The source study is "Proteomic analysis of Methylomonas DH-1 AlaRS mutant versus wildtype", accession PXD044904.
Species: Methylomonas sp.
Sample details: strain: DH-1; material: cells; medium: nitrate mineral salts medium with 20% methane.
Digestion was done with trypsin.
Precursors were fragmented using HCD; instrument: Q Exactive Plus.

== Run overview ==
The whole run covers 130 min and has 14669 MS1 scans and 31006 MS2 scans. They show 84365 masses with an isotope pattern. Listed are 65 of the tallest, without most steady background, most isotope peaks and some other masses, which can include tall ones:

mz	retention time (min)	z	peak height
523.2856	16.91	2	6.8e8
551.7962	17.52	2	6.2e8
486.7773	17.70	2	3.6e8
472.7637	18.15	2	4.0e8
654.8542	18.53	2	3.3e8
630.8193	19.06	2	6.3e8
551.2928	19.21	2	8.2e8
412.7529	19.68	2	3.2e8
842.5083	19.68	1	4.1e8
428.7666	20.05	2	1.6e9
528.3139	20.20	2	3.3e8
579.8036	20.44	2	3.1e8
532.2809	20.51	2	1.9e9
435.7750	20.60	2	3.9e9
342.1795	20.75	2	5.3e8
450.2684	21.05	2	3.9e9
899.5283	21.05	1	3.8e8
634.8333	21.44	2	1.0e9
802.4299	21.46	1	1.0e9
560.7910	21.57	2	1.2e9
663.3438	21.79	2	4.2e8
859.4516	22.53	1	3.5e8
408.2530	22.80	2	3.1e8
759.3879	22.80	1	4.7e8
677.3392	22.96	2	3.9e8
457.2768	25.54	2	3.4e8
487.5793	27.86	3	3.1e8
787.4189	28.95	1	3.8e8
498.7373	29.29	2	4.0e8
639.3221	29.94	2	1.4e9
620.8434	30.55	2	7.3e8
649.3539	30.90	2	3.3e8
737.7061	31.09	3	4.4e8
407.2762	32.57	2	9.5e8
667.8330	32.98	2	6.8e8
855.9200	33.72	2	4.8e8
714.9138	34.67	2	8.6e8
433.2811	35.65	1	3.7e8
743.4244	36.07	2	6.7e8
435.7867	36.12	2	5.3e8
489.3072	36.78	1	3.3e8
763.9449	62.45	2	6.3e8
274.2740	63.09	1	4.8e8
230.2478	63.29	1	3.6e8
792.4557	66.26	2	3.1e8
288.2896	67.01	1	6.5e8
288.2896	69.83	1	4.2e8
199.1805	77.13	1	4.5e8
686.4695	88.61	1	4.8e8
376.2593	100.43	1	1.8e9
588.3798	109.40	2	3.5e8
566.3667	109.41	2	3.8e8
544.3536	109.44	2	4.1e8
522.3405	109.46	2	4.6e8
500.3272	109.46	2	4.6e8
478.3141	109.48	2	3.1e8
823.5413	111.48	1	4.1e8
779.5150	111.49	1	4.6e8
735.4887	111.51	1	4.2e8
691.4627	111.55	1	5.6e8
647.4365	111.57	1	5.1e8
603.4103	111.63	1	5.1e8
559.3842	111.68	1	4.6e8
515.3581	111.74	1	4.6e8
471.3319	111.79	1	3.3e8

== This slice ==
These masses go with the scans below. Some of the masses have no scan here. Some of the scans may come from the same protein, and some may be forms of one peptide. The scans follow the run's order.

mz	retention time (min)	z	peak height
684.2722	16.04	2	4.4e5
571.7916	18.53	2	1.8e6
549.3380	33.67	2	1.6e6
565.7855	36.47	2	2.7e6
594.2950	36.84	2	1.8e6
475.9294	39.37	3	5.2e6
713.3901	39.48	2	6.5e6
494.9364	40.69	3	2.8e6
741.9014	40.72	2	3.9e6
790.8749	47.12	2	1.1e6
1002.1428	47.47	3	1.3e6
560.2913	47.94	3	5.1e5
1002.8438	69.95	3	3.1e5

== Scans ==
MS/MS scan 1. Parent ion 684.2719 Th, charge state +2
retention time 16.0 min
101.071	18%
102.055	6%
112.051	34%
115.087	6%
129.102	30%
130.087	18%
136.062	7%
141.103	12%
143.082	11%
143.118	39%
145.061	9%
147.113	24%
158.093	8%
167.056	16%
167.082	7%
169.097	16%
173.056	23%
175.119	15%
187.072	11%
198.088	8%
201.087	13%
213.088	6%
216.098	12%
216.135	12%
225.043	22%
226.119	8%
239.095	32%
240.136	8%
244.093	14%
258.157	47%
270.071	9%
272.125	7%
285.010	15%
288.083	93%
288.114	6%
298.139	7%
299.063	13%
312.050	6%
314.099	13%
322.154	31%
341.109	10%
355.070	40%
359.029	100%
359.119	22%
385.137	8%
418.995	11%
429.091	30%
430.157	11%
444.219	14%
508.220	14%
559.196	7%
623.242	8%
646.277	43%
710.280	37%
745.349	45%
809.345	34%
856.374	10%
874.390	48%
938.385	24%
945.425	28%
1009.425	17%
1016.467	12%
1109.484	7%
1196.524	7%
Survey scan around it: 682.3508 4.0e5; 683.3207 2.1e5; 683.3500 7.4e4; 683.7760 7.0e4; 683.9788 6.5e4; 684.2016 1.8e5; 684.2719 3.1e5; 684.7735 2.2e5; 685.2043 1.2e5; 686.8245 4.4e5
Peak labels: imm(E) = 102.055, a2 = 145.061, y1-NH3 = 158.093, b2 = 173.056, y1 = 175.119, int. GDA = 244.093, y2-CH4SO = 258.157, b3-H2O = 270.071, int. AAE = 272.125, b3 = 288.083, y2 = 322.154, b4-H2O = 341.109, b4 = 359.119, b5 = 430.157, y4-CH4SO = 444.219, y4 = 508.220, b6 = 559.196, y5 = 623.242, y6-CH4SO = 646.277, y6 = 710.280, y7-CH4SO = 745.349, y7 = 809.345, y8-CH4SO = 874.390, y8 = 938.385, y9-CH4SO = 945.425, y9 = 1009.425, y10-CH4SO = 1016.467
Candidate sequences:
- DGDAAEVSDADM[Oxidation]R	0.99
From: Peptidase S41 (A1356_13100, A0A291IPI7, Methylomonas koyamae)

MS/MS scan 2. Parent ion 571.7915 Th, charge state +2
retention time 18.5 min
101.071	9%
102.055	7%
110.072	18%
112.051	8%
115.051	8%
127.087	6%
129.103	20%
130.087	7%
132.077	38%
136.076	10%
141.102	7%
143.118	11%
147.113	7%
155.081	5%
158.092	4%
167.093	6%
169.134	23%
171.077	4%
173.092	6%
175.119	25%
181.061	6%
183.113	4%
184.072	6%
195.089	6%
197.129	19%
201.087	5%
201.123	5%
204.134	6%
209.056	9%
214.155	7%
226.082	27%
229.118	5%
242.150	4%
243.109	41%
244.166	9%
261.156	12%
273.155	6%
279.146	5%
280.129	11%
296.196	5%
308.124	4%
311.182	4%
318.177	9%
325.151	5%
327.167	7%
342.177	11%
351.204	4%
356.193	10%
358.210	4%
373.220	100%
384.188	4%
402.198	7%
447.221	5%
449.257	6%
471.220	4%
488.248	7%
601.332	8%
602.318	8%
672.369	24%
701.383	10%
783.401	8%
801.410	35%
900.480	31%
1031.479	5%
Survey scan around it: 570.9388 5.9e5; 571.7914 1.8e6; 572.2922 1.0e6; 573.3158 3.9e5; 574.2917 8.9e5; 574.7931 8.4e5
Peak labels: imm(Q) = 101.071, imm(E) = 102.055, y1-NH3 = 158.092, int. EA-CO = 173.092, y1 = 175.119, int. EA = 201.087, int. VE-CO = 201.123, b2-NH3 = 226.082, int. VE = 229.118, b2 = 243.109, b3-NH3 = 325.151, b3 = 342.177, y3-NH3 = 356.193, y3 = 373.220, b4 = 471.220, y4 = 488.248, y5 = 601.332, y6 = 672.369, y7-H2O = 783.401, y7 = 801.410, y8 = 900.480
Candidate sequences:
- NQVEALDPTR	0.99
From: Toxic anion resistance protein (A1356_07635, A0A177N6R2, Methylomonas koyamae)

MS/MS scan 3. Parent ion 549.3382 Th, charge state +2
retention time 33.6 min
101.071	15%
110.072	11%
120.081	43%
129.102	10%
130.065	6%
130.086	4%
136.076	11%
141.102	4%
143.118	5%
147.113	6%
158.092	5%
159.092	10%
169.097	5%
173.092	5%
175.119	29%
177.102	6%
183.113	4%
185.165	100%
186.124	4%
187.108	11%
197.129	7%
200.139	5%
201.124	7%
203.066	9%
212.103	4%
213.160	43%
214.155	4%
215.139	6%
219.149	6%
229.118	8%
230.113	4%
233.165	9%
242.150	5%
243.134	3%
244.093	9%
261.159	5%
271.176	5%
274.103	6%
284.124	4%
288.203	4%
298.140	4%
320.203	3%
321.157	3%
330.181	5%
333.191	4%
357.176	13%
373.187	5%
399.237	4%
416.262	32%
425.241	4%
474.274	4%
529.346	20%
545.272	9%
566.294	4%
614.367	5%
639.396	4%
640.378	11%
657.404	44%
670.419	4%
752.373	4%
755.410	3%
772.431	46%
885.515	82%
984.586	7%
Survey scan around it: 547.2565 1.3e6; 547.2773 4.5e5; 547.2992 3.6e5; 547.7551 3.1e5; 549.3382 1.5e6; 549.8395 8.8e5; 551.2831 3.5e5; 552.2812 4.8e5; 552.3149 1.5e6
Peak labels: imm(Q) = 101.071, y1-NH3 = 158.092, y1 = 175.119, a2 = 185.165, int. LD-CO = 201.124, b2 = 213.160, int. QI-CO = 214.155, int. LD = 229.118, int. QI = 242.150, int. DQ = 244.093, y2-NH3 = 271.176, y2 = 288.203, int. LDQ = 357.176, y4-NH3 = 399.237, y4 = 416.262, y5 = 529.346, y6-NH3 = 640.378, y6 = 657.404, y7-NH3 = 755.410, y7 = 772.431, y8 = 885.515, y9 = 984.586
Candidate sequences:
- LVLDQIGALR	0.99
From: Toxic anion resistance protein (A1356_07635, A0A177N6R2, Methylomonas koyamae)

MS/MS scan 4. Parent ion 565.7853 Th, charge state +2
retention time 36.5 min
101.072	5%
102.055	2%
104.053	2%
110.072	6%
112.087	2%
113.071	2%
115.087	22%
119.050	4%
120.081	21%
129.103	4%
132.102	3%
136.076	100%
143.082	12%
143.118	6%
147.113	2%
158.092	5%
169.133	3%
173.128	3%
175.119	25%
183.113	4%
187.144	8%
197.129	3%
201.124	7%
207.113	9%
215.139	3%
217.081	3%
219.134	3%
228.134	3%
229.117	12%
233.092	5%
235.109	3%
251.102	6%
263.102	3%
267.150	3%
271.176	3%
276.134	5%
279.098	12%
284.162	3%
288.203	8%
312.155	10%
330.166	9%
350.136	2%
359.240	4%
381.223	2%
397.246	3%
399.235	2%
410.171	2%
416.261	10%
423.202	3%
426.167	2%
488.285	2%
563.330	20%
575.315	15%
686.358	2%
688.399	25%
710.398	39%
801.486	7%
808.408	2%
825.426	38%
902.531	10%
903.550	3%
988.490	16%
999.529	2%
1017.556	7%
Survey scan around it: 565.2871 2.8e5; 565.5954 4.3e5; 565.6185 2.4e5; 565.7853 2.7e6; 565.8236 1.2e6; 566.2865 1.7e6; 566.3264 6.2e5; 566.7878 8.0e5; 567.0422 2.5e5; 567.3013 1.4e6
Peak labels: imm(Q) = 101.072, imm(R-NH3) = 112.087, a2 = 115.087, imm(F) = 120.081, imm(Y) = 136.076, b2 = 143.082, y1-NH3 = 158.092, y1 = 175.119, int. AY-CO = 207.113, int. AY = 235.109, int. YD-CO = 251.102, int. DF = 263.102, y2-NH3 = 271.176, int. FQ = 276.134, int. YD = 279.098, y2 = 288.203, int. AYD = 350.136, y3-NH3 = 399.235, int. DFF = 410.171, y3 = 416.261, int. FFQ = 423.202, int. YDF = 426.167, y4 = 563.330, y5 = 710.398, y6 = 825.426, y7 = 988.490
Candidate sequences:
- AAYDFFQLR	0.99
From: Poly(A) polymerase I (pcnB, A0AA91DGJ7, Methylomonas koyamae)

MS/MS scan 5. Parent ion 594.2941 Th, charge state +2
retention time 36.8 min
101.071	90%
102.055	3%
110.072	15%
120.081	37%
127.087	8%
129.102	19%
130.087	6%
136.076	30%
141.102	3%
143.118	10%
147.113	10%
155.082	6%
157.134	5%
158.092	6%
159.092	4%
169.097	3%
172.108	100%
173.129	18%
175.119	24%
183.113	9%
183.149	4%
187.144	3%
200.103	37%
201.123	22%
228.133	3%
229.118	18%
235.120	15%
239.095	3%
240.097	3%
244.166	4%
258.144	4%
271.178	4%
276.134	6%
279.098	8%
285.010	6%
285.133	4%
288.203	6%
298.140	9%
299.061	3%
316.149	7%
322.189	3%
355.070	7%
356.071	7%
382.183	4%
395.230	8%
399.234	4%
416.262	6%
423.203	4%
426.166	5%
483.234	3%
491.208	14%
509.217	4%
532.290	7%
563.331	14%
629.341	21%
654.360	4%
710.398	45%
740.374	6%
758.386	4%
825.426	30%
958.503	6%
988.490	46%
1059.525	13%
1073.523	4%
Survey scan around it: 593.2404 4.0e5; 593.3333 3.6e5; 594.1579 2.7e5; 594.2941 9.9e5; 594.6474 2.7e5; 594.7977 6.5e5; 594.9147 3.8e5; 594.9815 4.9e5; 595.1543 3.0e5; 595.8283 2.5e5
Relative to scan 4, this peptide measures about 57.02 Da heavier. Shared peaks include that scan's y1, y2, y3, y4, y5, y6 and y7. Shifted by that mass: that scan's b2 to 200.103.
Peak labels: a1 = 101.071, imm(F) = 120.081, imm(Y) = 136.076, y1-NH3 = 158.092, a2 = 172.108, y1 = 175.119, b2 = 200.103, y2-NH3 = 271.178, int. FQ = 276.134, int. YD = 279.098, y2 = 288.203, y3-NH3 = 399.234, y3 = 416.262, int. FFQ = 423.203, int. YDF = 426.166, y4 = 563.331, y5 = 710.398, y6 = 825.426, y7 = 988.490, y8 = 1059.525
Candidate sequences:
- [Carbamidomethyl]-AAYDFFQLR	0.80
- something unlisted	0.20
From: Poly(A) polymerase I (pcnB, A0AA91DGJ7, Methylomonas koyamae), if the peptide is right

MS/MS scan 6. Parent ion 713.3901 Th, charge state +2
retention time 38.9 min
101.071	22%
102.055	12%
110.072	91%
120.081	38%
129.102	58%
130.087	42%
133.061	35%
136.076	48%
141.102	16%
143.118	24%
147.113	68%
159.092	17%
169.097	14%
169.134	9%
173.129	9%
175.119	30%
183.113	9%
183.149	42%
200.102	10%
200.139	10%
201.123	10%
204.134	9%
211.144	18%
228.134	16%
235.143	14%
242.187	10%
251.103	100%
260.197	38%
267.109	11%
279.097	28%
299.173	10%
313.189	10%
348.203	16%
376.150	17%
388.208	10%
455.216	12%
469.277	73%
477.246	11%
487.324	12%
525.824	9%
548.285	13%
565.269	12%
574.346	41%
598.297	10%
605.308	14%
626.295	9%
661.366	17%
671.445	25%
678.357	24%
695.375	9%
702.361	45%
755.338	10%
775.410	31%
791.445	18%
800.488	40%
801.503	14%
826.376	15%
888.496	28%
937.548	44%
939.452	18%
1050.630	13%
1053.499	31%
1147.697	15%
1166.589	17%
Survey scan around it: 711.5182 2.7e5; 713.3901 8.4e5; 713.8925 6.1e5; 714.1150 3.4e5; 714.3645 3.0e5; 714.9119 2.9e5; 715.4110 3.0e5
Peak labels: imm(E) = 102.055, imm(H) = 110.072, y1-H2O = 129.102, y1-NH3 = 130.087, imm(Y) = 136.076, y1 = 147.113, int. PL-CO = 183.149, int. LN-CO = 200.139, int. PL = 211.144, int. LN = 228.134, y2-H2O = 242.187, a2 = 251.103, y2 = 260.197, int. HE = 267.109, b2 = 279.097, int. ALN = 299.173, int. PLH = 348.203, b3 = 376.150, y8²⁺ = 469.277, int. PLHE = 477.246, y4 = 487.324, y9²⁺ = 525.824, int. PLHEA = 548.285, y10²⁺ = 574.346, a5 = 598.297, b5 = 626.295, int. PLHEAL = 661.366, y6 = 671.445, b6 = 755.338, y7 = 800.488, b7 = 826.376, y8 = 937.548, b8 = 939.452, y9 = 1050.630, b9 = 1053.499, b10 = 1166.589
Candidate sequences:
- DYPLHEALNLLK	0.99
From: Peptidase S41 (A1356_13100, A0A291IPI7, Methylomonas koyamae)

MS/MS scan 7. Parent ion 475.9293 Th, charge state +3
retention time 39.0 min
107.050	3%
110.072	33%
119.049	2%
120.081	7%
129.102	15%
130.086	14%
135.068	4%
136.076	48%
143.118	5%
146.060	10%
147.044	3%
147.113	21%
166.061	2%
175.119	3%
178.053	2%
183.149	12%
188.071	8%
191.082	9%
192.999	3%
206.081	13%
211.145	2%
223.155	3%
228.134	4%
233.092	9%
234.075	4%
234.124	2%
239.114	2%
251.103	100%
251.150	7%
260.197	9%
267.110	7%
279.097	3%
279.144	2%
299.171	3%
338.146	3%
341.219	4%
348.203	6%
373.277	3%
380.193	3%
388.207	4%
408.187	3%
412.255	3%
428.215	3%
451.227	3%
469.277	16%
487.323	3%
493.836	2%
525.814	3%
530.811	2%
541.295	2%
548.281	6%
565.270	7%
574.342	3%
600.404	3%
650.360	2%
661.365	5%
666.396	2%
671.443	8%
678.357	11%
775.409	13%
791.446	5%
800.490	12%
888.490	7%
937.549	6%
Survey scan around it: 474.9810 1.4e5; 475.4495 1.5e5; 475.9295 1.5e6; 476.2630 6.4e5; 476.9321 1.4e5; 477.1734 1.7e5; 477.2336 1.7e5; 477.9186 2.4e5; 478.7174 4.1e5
The same neutral mass as scan 6, at another charge and at about the same time. Recurring here: that scan's y2, y4, y6, y7, y8, y8²⁺, y9²⁺ and y10²⁺.
Peak labels: imm(H) = 110.072, y1-H2O = 129.102, y1-NH3 = 130.086, imm(Y) = 136.076, y1 = 147.113, int. PL-CO = 183.149, int. PL = 211.145, int. LH-CO = 223.155, int. LN = 228.134, int. HE-CO = 239.114, a2 = 251.103, int. LH = 251.150, y2 = 260.197, int. HE = 267.110, b2 = 279.097, int. ALN = 299.171, int. HEA = 338.146, int. LNL = 341.219, int. PLH = 348.203, y3 = 373.277, int. LHE = 380.193, int. ALNL = 412.255, int. EALN = 428.215, int. LHEA = 451.227, y8²⁺ = 469.277, y4 = 487.323, y9²⁺ = 525.814, int. PLHEA = 548.281, y10²⁺ = 574.342, y5 = 600.404, int. PLHEAL = 661.365, y6 = 671.443, y7 = 800.490, y8 = 937.549
Candidate sequences:
- DYPLHEALNLLK	0.99
From: Peptidase S41 (A1356_13100, A0A291IPI7, Methylomonas koyamae)

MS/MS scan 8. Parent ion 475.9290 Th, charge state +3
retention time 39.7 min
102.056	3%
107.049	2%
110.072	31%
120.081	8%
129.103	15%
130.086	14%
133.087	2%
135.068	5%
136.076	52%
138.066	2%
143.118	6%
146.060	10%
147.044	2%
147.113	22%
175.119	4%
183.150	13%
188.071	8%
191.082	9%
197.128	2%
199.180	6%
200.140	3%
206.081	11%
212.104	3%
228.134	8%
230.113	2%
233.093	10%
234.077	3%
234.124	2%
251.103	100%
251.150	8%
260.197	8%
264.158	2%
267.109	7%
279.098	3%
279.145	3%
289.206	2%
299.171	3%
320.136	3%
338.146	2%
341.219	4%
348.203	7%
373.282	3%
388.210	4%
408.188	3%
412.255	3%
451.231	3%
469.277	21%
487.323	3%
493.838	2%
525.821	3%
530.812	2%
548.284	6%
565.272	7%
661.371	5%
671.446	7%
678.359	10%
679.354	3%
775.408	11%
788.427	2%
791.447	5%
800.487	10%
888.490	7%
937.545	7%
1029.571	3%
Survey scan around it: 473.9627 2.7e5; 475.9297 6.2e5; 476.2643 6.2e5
Same neutral mass as scan 6, in a different charge state. Recurring here: that scan's y1, y2, y4, y6, y7, y8, y8²⁺ and y9²⁺.
Peak labels: imm(E) = 102.056, imm(H) = 110.072, y1-H2O = 129.103, y1-NH3 = 130.086, imm(Y) = 136.076, y1 = 147.113, int. LN-CO = 200.140, int. LN = 228.134, a2 = 251.103, int. LH = 251.150, y2 = 260.197, int. HE = 267.109, b2 = 279.098, int. ALN = 299.171, int. HEA-H2O = 320.136, int. HEA = 338.146, int. LNL = 341.219, int. PLH = 348.203, y3 = 373.282, int. ALNL = 412.255, int. LHEA = 451.231, y8²⁺ = 469.277, y4 = 487.323, y9²⁺ = 525.821, int. PLHEA = 548.284, int. PLHEAL = 661.371, y6 = 671.446, y7 = 800.487, y8 = 937.545
Candidate sequences:
- DYPLHEALNLLK	0.99
From: Peptidase S41 (A1356_13100, A0A291IPI7, Methylomonas koyamae)

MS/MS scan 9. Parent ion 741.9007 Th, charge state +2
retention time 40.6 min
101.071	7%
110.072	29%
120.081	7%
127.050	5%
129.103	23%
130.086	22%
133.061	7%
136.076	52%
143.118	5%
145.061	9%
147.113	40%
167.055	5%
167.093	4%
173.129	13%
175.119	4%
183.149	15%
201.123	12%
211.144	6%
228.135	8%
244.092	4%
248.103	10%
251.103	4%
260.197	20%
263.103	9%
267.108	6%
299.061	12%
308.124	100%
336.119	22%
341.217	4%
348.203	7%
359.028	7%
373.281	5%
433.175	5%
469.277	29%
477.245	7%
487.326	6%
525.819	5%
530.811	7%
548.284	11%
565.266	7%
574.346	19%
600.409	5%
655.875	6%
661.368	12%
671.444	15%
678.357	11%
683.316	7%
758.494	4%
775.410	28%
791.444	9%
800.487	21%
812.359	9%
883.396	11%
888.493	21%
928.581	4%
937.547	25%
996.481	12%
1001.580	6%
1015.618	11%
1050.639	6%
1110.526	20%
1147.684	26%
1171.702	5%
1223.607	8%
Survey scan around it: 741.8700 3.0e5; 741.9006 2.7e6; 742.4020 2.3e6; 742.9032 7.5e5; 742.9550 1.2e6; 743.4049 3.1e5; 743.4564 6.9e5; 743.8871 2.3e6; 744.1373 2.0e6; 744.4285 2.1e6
Against scan 7, the neutral mass is about 57.02 Da heavier. The peaks in common include that scan's y4, y5, y6, y7, y8, y8²⁺, y9²⁺ and y10²⁺. Shifted by that mass: scan 7's b2 to 336.119.
Peak labels: imm(H) = 110.072, y1-H2O = 129.103, y1-NH3 = 130.086, imm(Y) = 136.076, a1 = 145.061, y1 = 147.113, int. PL-CO = 183.149, int. PL = 211.144, int. LN = 228.135, y2 = 260.197, int. HE = 267.108, a2 = 308.124, b2 = 336.119, int. LNL = 341.217, int. PLH = 348.203, y3 = 373.281, b3 = 433.175, y8²⁺ = 469.277, int. PLHE = 477.245, y4 = 487.326, y9²⁺ = 525.819, int. PLHEA = 548.284, y10²⁺ = 574.346, y5 = 600.409, y11²⁺ = 655.875, int. PLHEAL = 661.368, y6 = 671.444, b5 = 683.316, y7 = 800.487, b6 = 812.359, b7 = 883.396, y8 = 937.547, b8 = 996.481, y9 = 1050.639, b9 = 1110.526, y10 = 1147.684, b10 = 1223.607
Candidate sequences:
- [Carbamidomethyl]-DYPLHEALNLLK	0.85
- D[Carbamidomethyl]YPLHEALNLLK	0.05
The site of the modification is ambiguous.
From: Peptidase S41 (A1356_13100, A0A291IPI7, Methylomonas koyamae)

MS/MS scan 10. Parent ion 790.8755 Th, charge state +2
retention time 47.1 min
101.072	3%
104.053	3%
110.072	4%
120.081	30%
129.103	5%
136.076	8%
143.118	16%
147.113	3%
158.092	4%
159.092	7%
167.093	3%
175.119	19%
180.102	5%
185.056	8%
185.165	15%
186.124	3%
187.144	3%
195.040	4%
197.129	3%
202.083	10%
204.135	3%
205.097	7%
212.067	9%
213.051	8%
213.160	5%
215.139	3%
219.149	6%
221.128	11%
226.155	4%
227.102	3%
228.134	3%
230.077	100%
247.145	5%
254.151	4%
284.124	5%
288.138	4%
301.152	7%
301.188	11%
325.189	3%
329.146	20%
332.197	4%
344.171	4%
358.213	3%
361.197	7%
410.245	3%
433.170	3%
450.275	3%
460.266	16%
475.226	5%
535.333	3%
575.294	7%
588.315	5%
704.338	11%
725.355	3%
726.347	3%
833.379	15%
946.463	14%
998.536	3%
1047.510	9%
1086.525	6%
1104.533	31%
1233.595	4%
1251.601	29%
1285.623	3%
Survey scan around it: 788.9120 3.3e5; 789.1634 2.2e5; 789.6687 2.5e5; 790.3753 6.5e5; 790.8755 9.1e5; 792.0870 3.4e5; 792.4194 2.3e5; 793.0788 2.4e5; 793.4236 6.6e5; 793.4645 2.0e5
Peak labels: imm(F) = 120.081, y1-NH3 = 158.092, imm(W) = 159.092, y1 = 175.119, int. TL-CO = 187.144, int. TL-H2O = 197.129, a2 = 202.083, int. FG = 205.097, b2-H2O = 212.067, b2-NH3 = 213.051, int. TL = 215.139, int. VF-CO = 219.149, b2 = 230.077, int. VF = 247.145, a3 = 301.152, b3 = 329.146, y2-NH3 = 344.171, y2 = 361.197, y3 = 460.266, y4 = 575.294, y5 = 704.338, y6 = 833.379, y7 = 946.463, y8 = 1047.510, y9-H2O = 1086.525, y9 = 1104.533, y10-H2O = 1233.595, y10 = 1251.601
Candidate sequences:
- DNVFGTLEEDVWR isolated at M+1	0.99
From: Poly(A) polymerase I (pcnB, A0AA91DGJ7, Methylomonas koyamae)

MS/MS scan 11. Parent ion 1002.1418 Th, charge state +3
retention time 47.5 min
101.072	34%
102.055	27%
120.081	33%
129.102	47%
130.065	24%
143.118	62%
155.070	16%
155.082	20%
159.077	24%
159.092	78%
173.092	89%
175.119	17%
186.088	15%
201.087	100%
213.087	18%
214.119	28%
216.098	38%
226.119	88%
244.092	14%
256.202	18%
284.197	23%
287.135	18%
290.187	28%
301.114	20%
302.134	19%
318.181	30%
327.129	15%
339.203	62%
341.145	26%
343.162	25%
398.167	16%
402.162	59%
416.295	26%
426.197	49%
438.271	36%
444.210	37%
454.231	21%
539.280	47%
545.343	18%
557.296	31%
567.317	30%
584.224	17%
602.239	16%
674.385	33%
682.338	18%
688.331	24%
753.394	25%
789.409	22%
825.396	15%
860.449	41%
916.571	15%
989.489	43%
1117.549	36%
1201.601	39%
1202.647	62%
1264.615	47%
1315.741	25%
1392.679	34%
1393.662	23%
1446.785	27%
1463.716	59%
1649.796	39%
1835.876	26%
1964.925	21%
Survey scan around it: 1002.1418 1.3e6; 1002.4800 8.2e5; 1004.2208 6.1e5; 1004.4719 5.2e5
Peak labels: imm(Q) = 101.072, imm(E) = 102.055, imm(F) = 120.081, y1-H2O = 129.102, int. TG = 159.077, imm(W) = 159.092, a2 = 173.092, int. GGA = 186.088, b2 = 201.087, int. DP = 213.087, int. TGG = 216.098, int. PQ = 226.119, int. GAD = 244.092, int. TGGA = 287.135, int. GGAD = 301.114, b3 = 302.134, int. PQL = 339.203, b4-H2O = 341.145, b5-H2O = 398.167, y3 = 416.295, int. PQLV = 438.271, int. DPQL = 454.231, y4 = 545.343, int. PQLVE = 567.317, b7-H2O = 584.224, b7 = 602.239, y5 = 674.385, y11-NH3²⁺ = 688.331, int. PQLVEW = 753.394, y6 = 789.409, y13²⁺ = 825.396, y7 = 860.449, y8 = 989.489, y9 = 1117.549, y19²⁺ = 1201.601, y10 = 1264.615, y11 = 1392.679, y24-NH3²⁺ = 1393.662, y12 = 1463.716, y13 = 1649.796, y14 = 1835.876, y15 = 1964.925
Candidate sequences:
- AETGGADPQLVEWWAQFQEADEELRK isolated at M+1	0.99
From: Poly(A) polymerase I (pcnB, A0AA91DGJ7, Methylomonas koyamae)

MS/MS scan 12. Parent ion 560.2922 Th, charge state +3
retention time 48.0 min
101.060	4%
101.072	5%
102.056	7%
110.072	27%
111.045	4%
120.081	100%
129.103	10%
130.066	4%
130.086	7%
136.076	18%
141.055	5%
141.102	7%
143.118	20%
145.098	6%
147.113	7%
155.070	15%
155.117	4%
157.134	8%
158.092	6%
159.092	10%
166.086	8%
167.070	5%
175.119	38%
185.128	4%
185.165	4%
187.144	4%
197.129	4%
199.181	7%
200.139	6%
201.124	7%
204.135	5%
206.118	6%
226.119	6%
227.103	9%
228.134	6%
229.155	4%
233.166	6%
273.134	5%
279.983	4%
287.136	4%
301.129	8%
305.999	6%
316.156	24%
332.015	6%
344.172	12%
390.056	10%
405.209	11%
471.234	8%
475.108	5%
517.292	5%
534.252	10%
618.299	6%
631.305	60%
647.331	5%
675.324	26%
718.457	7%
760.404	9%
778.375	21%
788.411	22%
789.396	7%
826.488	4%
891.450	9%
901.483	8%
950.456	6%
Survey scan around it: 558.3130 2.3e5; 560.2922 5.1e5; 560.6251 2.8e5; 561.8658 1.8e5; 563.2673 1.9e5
Peak labels: imm(E) = 102.056, imm(H) = 110.072, imm(F) = 120.081, imm(Y) = 136.076, y1-NH3 = 158.092, y1 = 175.119, int. PE = 227.103, a2 = 273.134, y2-NH3 = 287.136, b2 = 301.129, y5²⁺ = 316.156, y3 = 405.209, b4 = 471.234, y4 = 534.252, b5 = 618.299, y5 = 631.305, a6 = 647.331, b6 = 675.324, y6 = 778.375, b7 = 788.411, y7 = 891.450
Candidate sequences:
- HYGLFGILFPETER	0.99
From: Poly(A) polymerase I (pcnB, A0AA91DGJ7, Methylomonas koyamae)

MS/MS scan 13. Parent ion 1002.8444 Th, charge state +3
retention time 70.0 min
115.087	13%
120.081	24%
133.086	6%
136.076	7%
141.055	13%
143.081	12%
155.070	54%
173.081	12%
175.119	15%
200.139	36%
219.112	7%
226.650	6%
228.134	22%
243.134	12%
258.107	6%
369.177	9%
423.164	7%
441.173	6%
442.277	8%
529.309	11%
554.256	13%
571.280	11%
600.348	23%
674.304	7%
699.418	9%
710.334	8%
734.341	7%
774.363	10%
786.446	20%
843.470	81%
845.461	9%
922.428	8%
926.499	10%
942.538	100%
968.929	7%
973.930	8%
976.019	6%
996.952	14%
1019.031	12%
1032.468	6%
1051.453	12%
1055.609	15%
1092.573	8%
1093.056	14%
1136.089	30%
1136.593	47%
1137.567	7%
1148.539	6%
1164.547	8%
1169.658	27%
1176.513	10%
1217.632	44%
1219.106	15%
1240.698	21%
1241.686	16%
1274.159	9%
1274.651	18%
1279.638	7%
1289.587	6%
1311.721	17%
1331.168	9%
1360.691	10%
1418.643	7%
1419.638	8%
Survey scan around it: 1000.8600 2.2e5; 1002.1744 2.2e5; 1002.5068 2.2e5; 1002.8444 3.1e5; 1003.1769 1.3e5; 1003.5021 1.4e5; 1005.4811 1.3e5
Peak labels: none made
Candidate sequences: unassigned

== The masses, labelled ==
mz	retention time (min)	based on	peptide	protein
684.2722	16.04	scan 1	DGDAAEVSDADM[Oxidation]R	Peptidase S41 (A0A291IPI7)
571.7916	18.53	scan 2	NQVEALDPTR	Toxic anion resistance protein (A0A177N6R2)
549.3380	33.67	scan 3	LVLDQIGALR	Toxic anion resistance protein (A0A177N6R2)
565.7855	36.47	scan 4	AAYDFFQLR	pcnB
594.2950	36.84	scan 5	[Carbamidomethyl]-AAYDFFQLR (uncertain)	pcnB, if the peptide is right
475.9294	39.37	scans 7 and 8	DYPLHEALNLLK	Peptidase S41 (A0A291IPI7)
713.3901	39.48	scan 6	DYPLHEALNLLK	Peptidase S41 (A0A291IPI7)
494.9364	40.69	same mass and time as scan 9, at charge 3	[Carbamidomethyl]-DYPLHEALNLLK (site uncertain)	Peptidase S41 (A0A291IPI7)
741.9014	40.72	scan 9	[Carbamidomethyl]-DYPLHEALNLLK (site uncertain)	Peptidase S41 (A0A291IPI7)
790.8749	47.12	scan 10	DNVFGTLEEDVWR isolated at M+1	pcnB
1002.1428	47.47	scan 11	AETGGADPQLVEWWAQFQEADEELRK isolated at M+1	pcnB
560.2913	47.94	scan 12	HYGLFGILFPETER	pcnB
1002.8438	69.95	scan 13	unlabelled	-

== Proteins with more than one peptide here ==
- Scans 1, 6, 7, 8 and 9: 2 peptides of Peptidase S41 (A1356_13100, A0A291IPI7, Methylomonas koyamae). These scans cover residues 423-447 of its 454 residues.
- Scans 2 and 3: 2 peptides of Toxic anion resistance protein (A1356_07635, A0A177N6R2, Methylomonas koyamae). These scans cover residues 112-121 and 291-300 of its 403 residues.
- Scans 4, 10, 11 and 12: 4 peptides of Poly(A) polymerase I (pcnB, A0AA91DGJ7, Methylomonas koyamae). These scans cover residues 145-157, 265-278 and 395-429 of its 461 residues. Scan 5 may belong here too.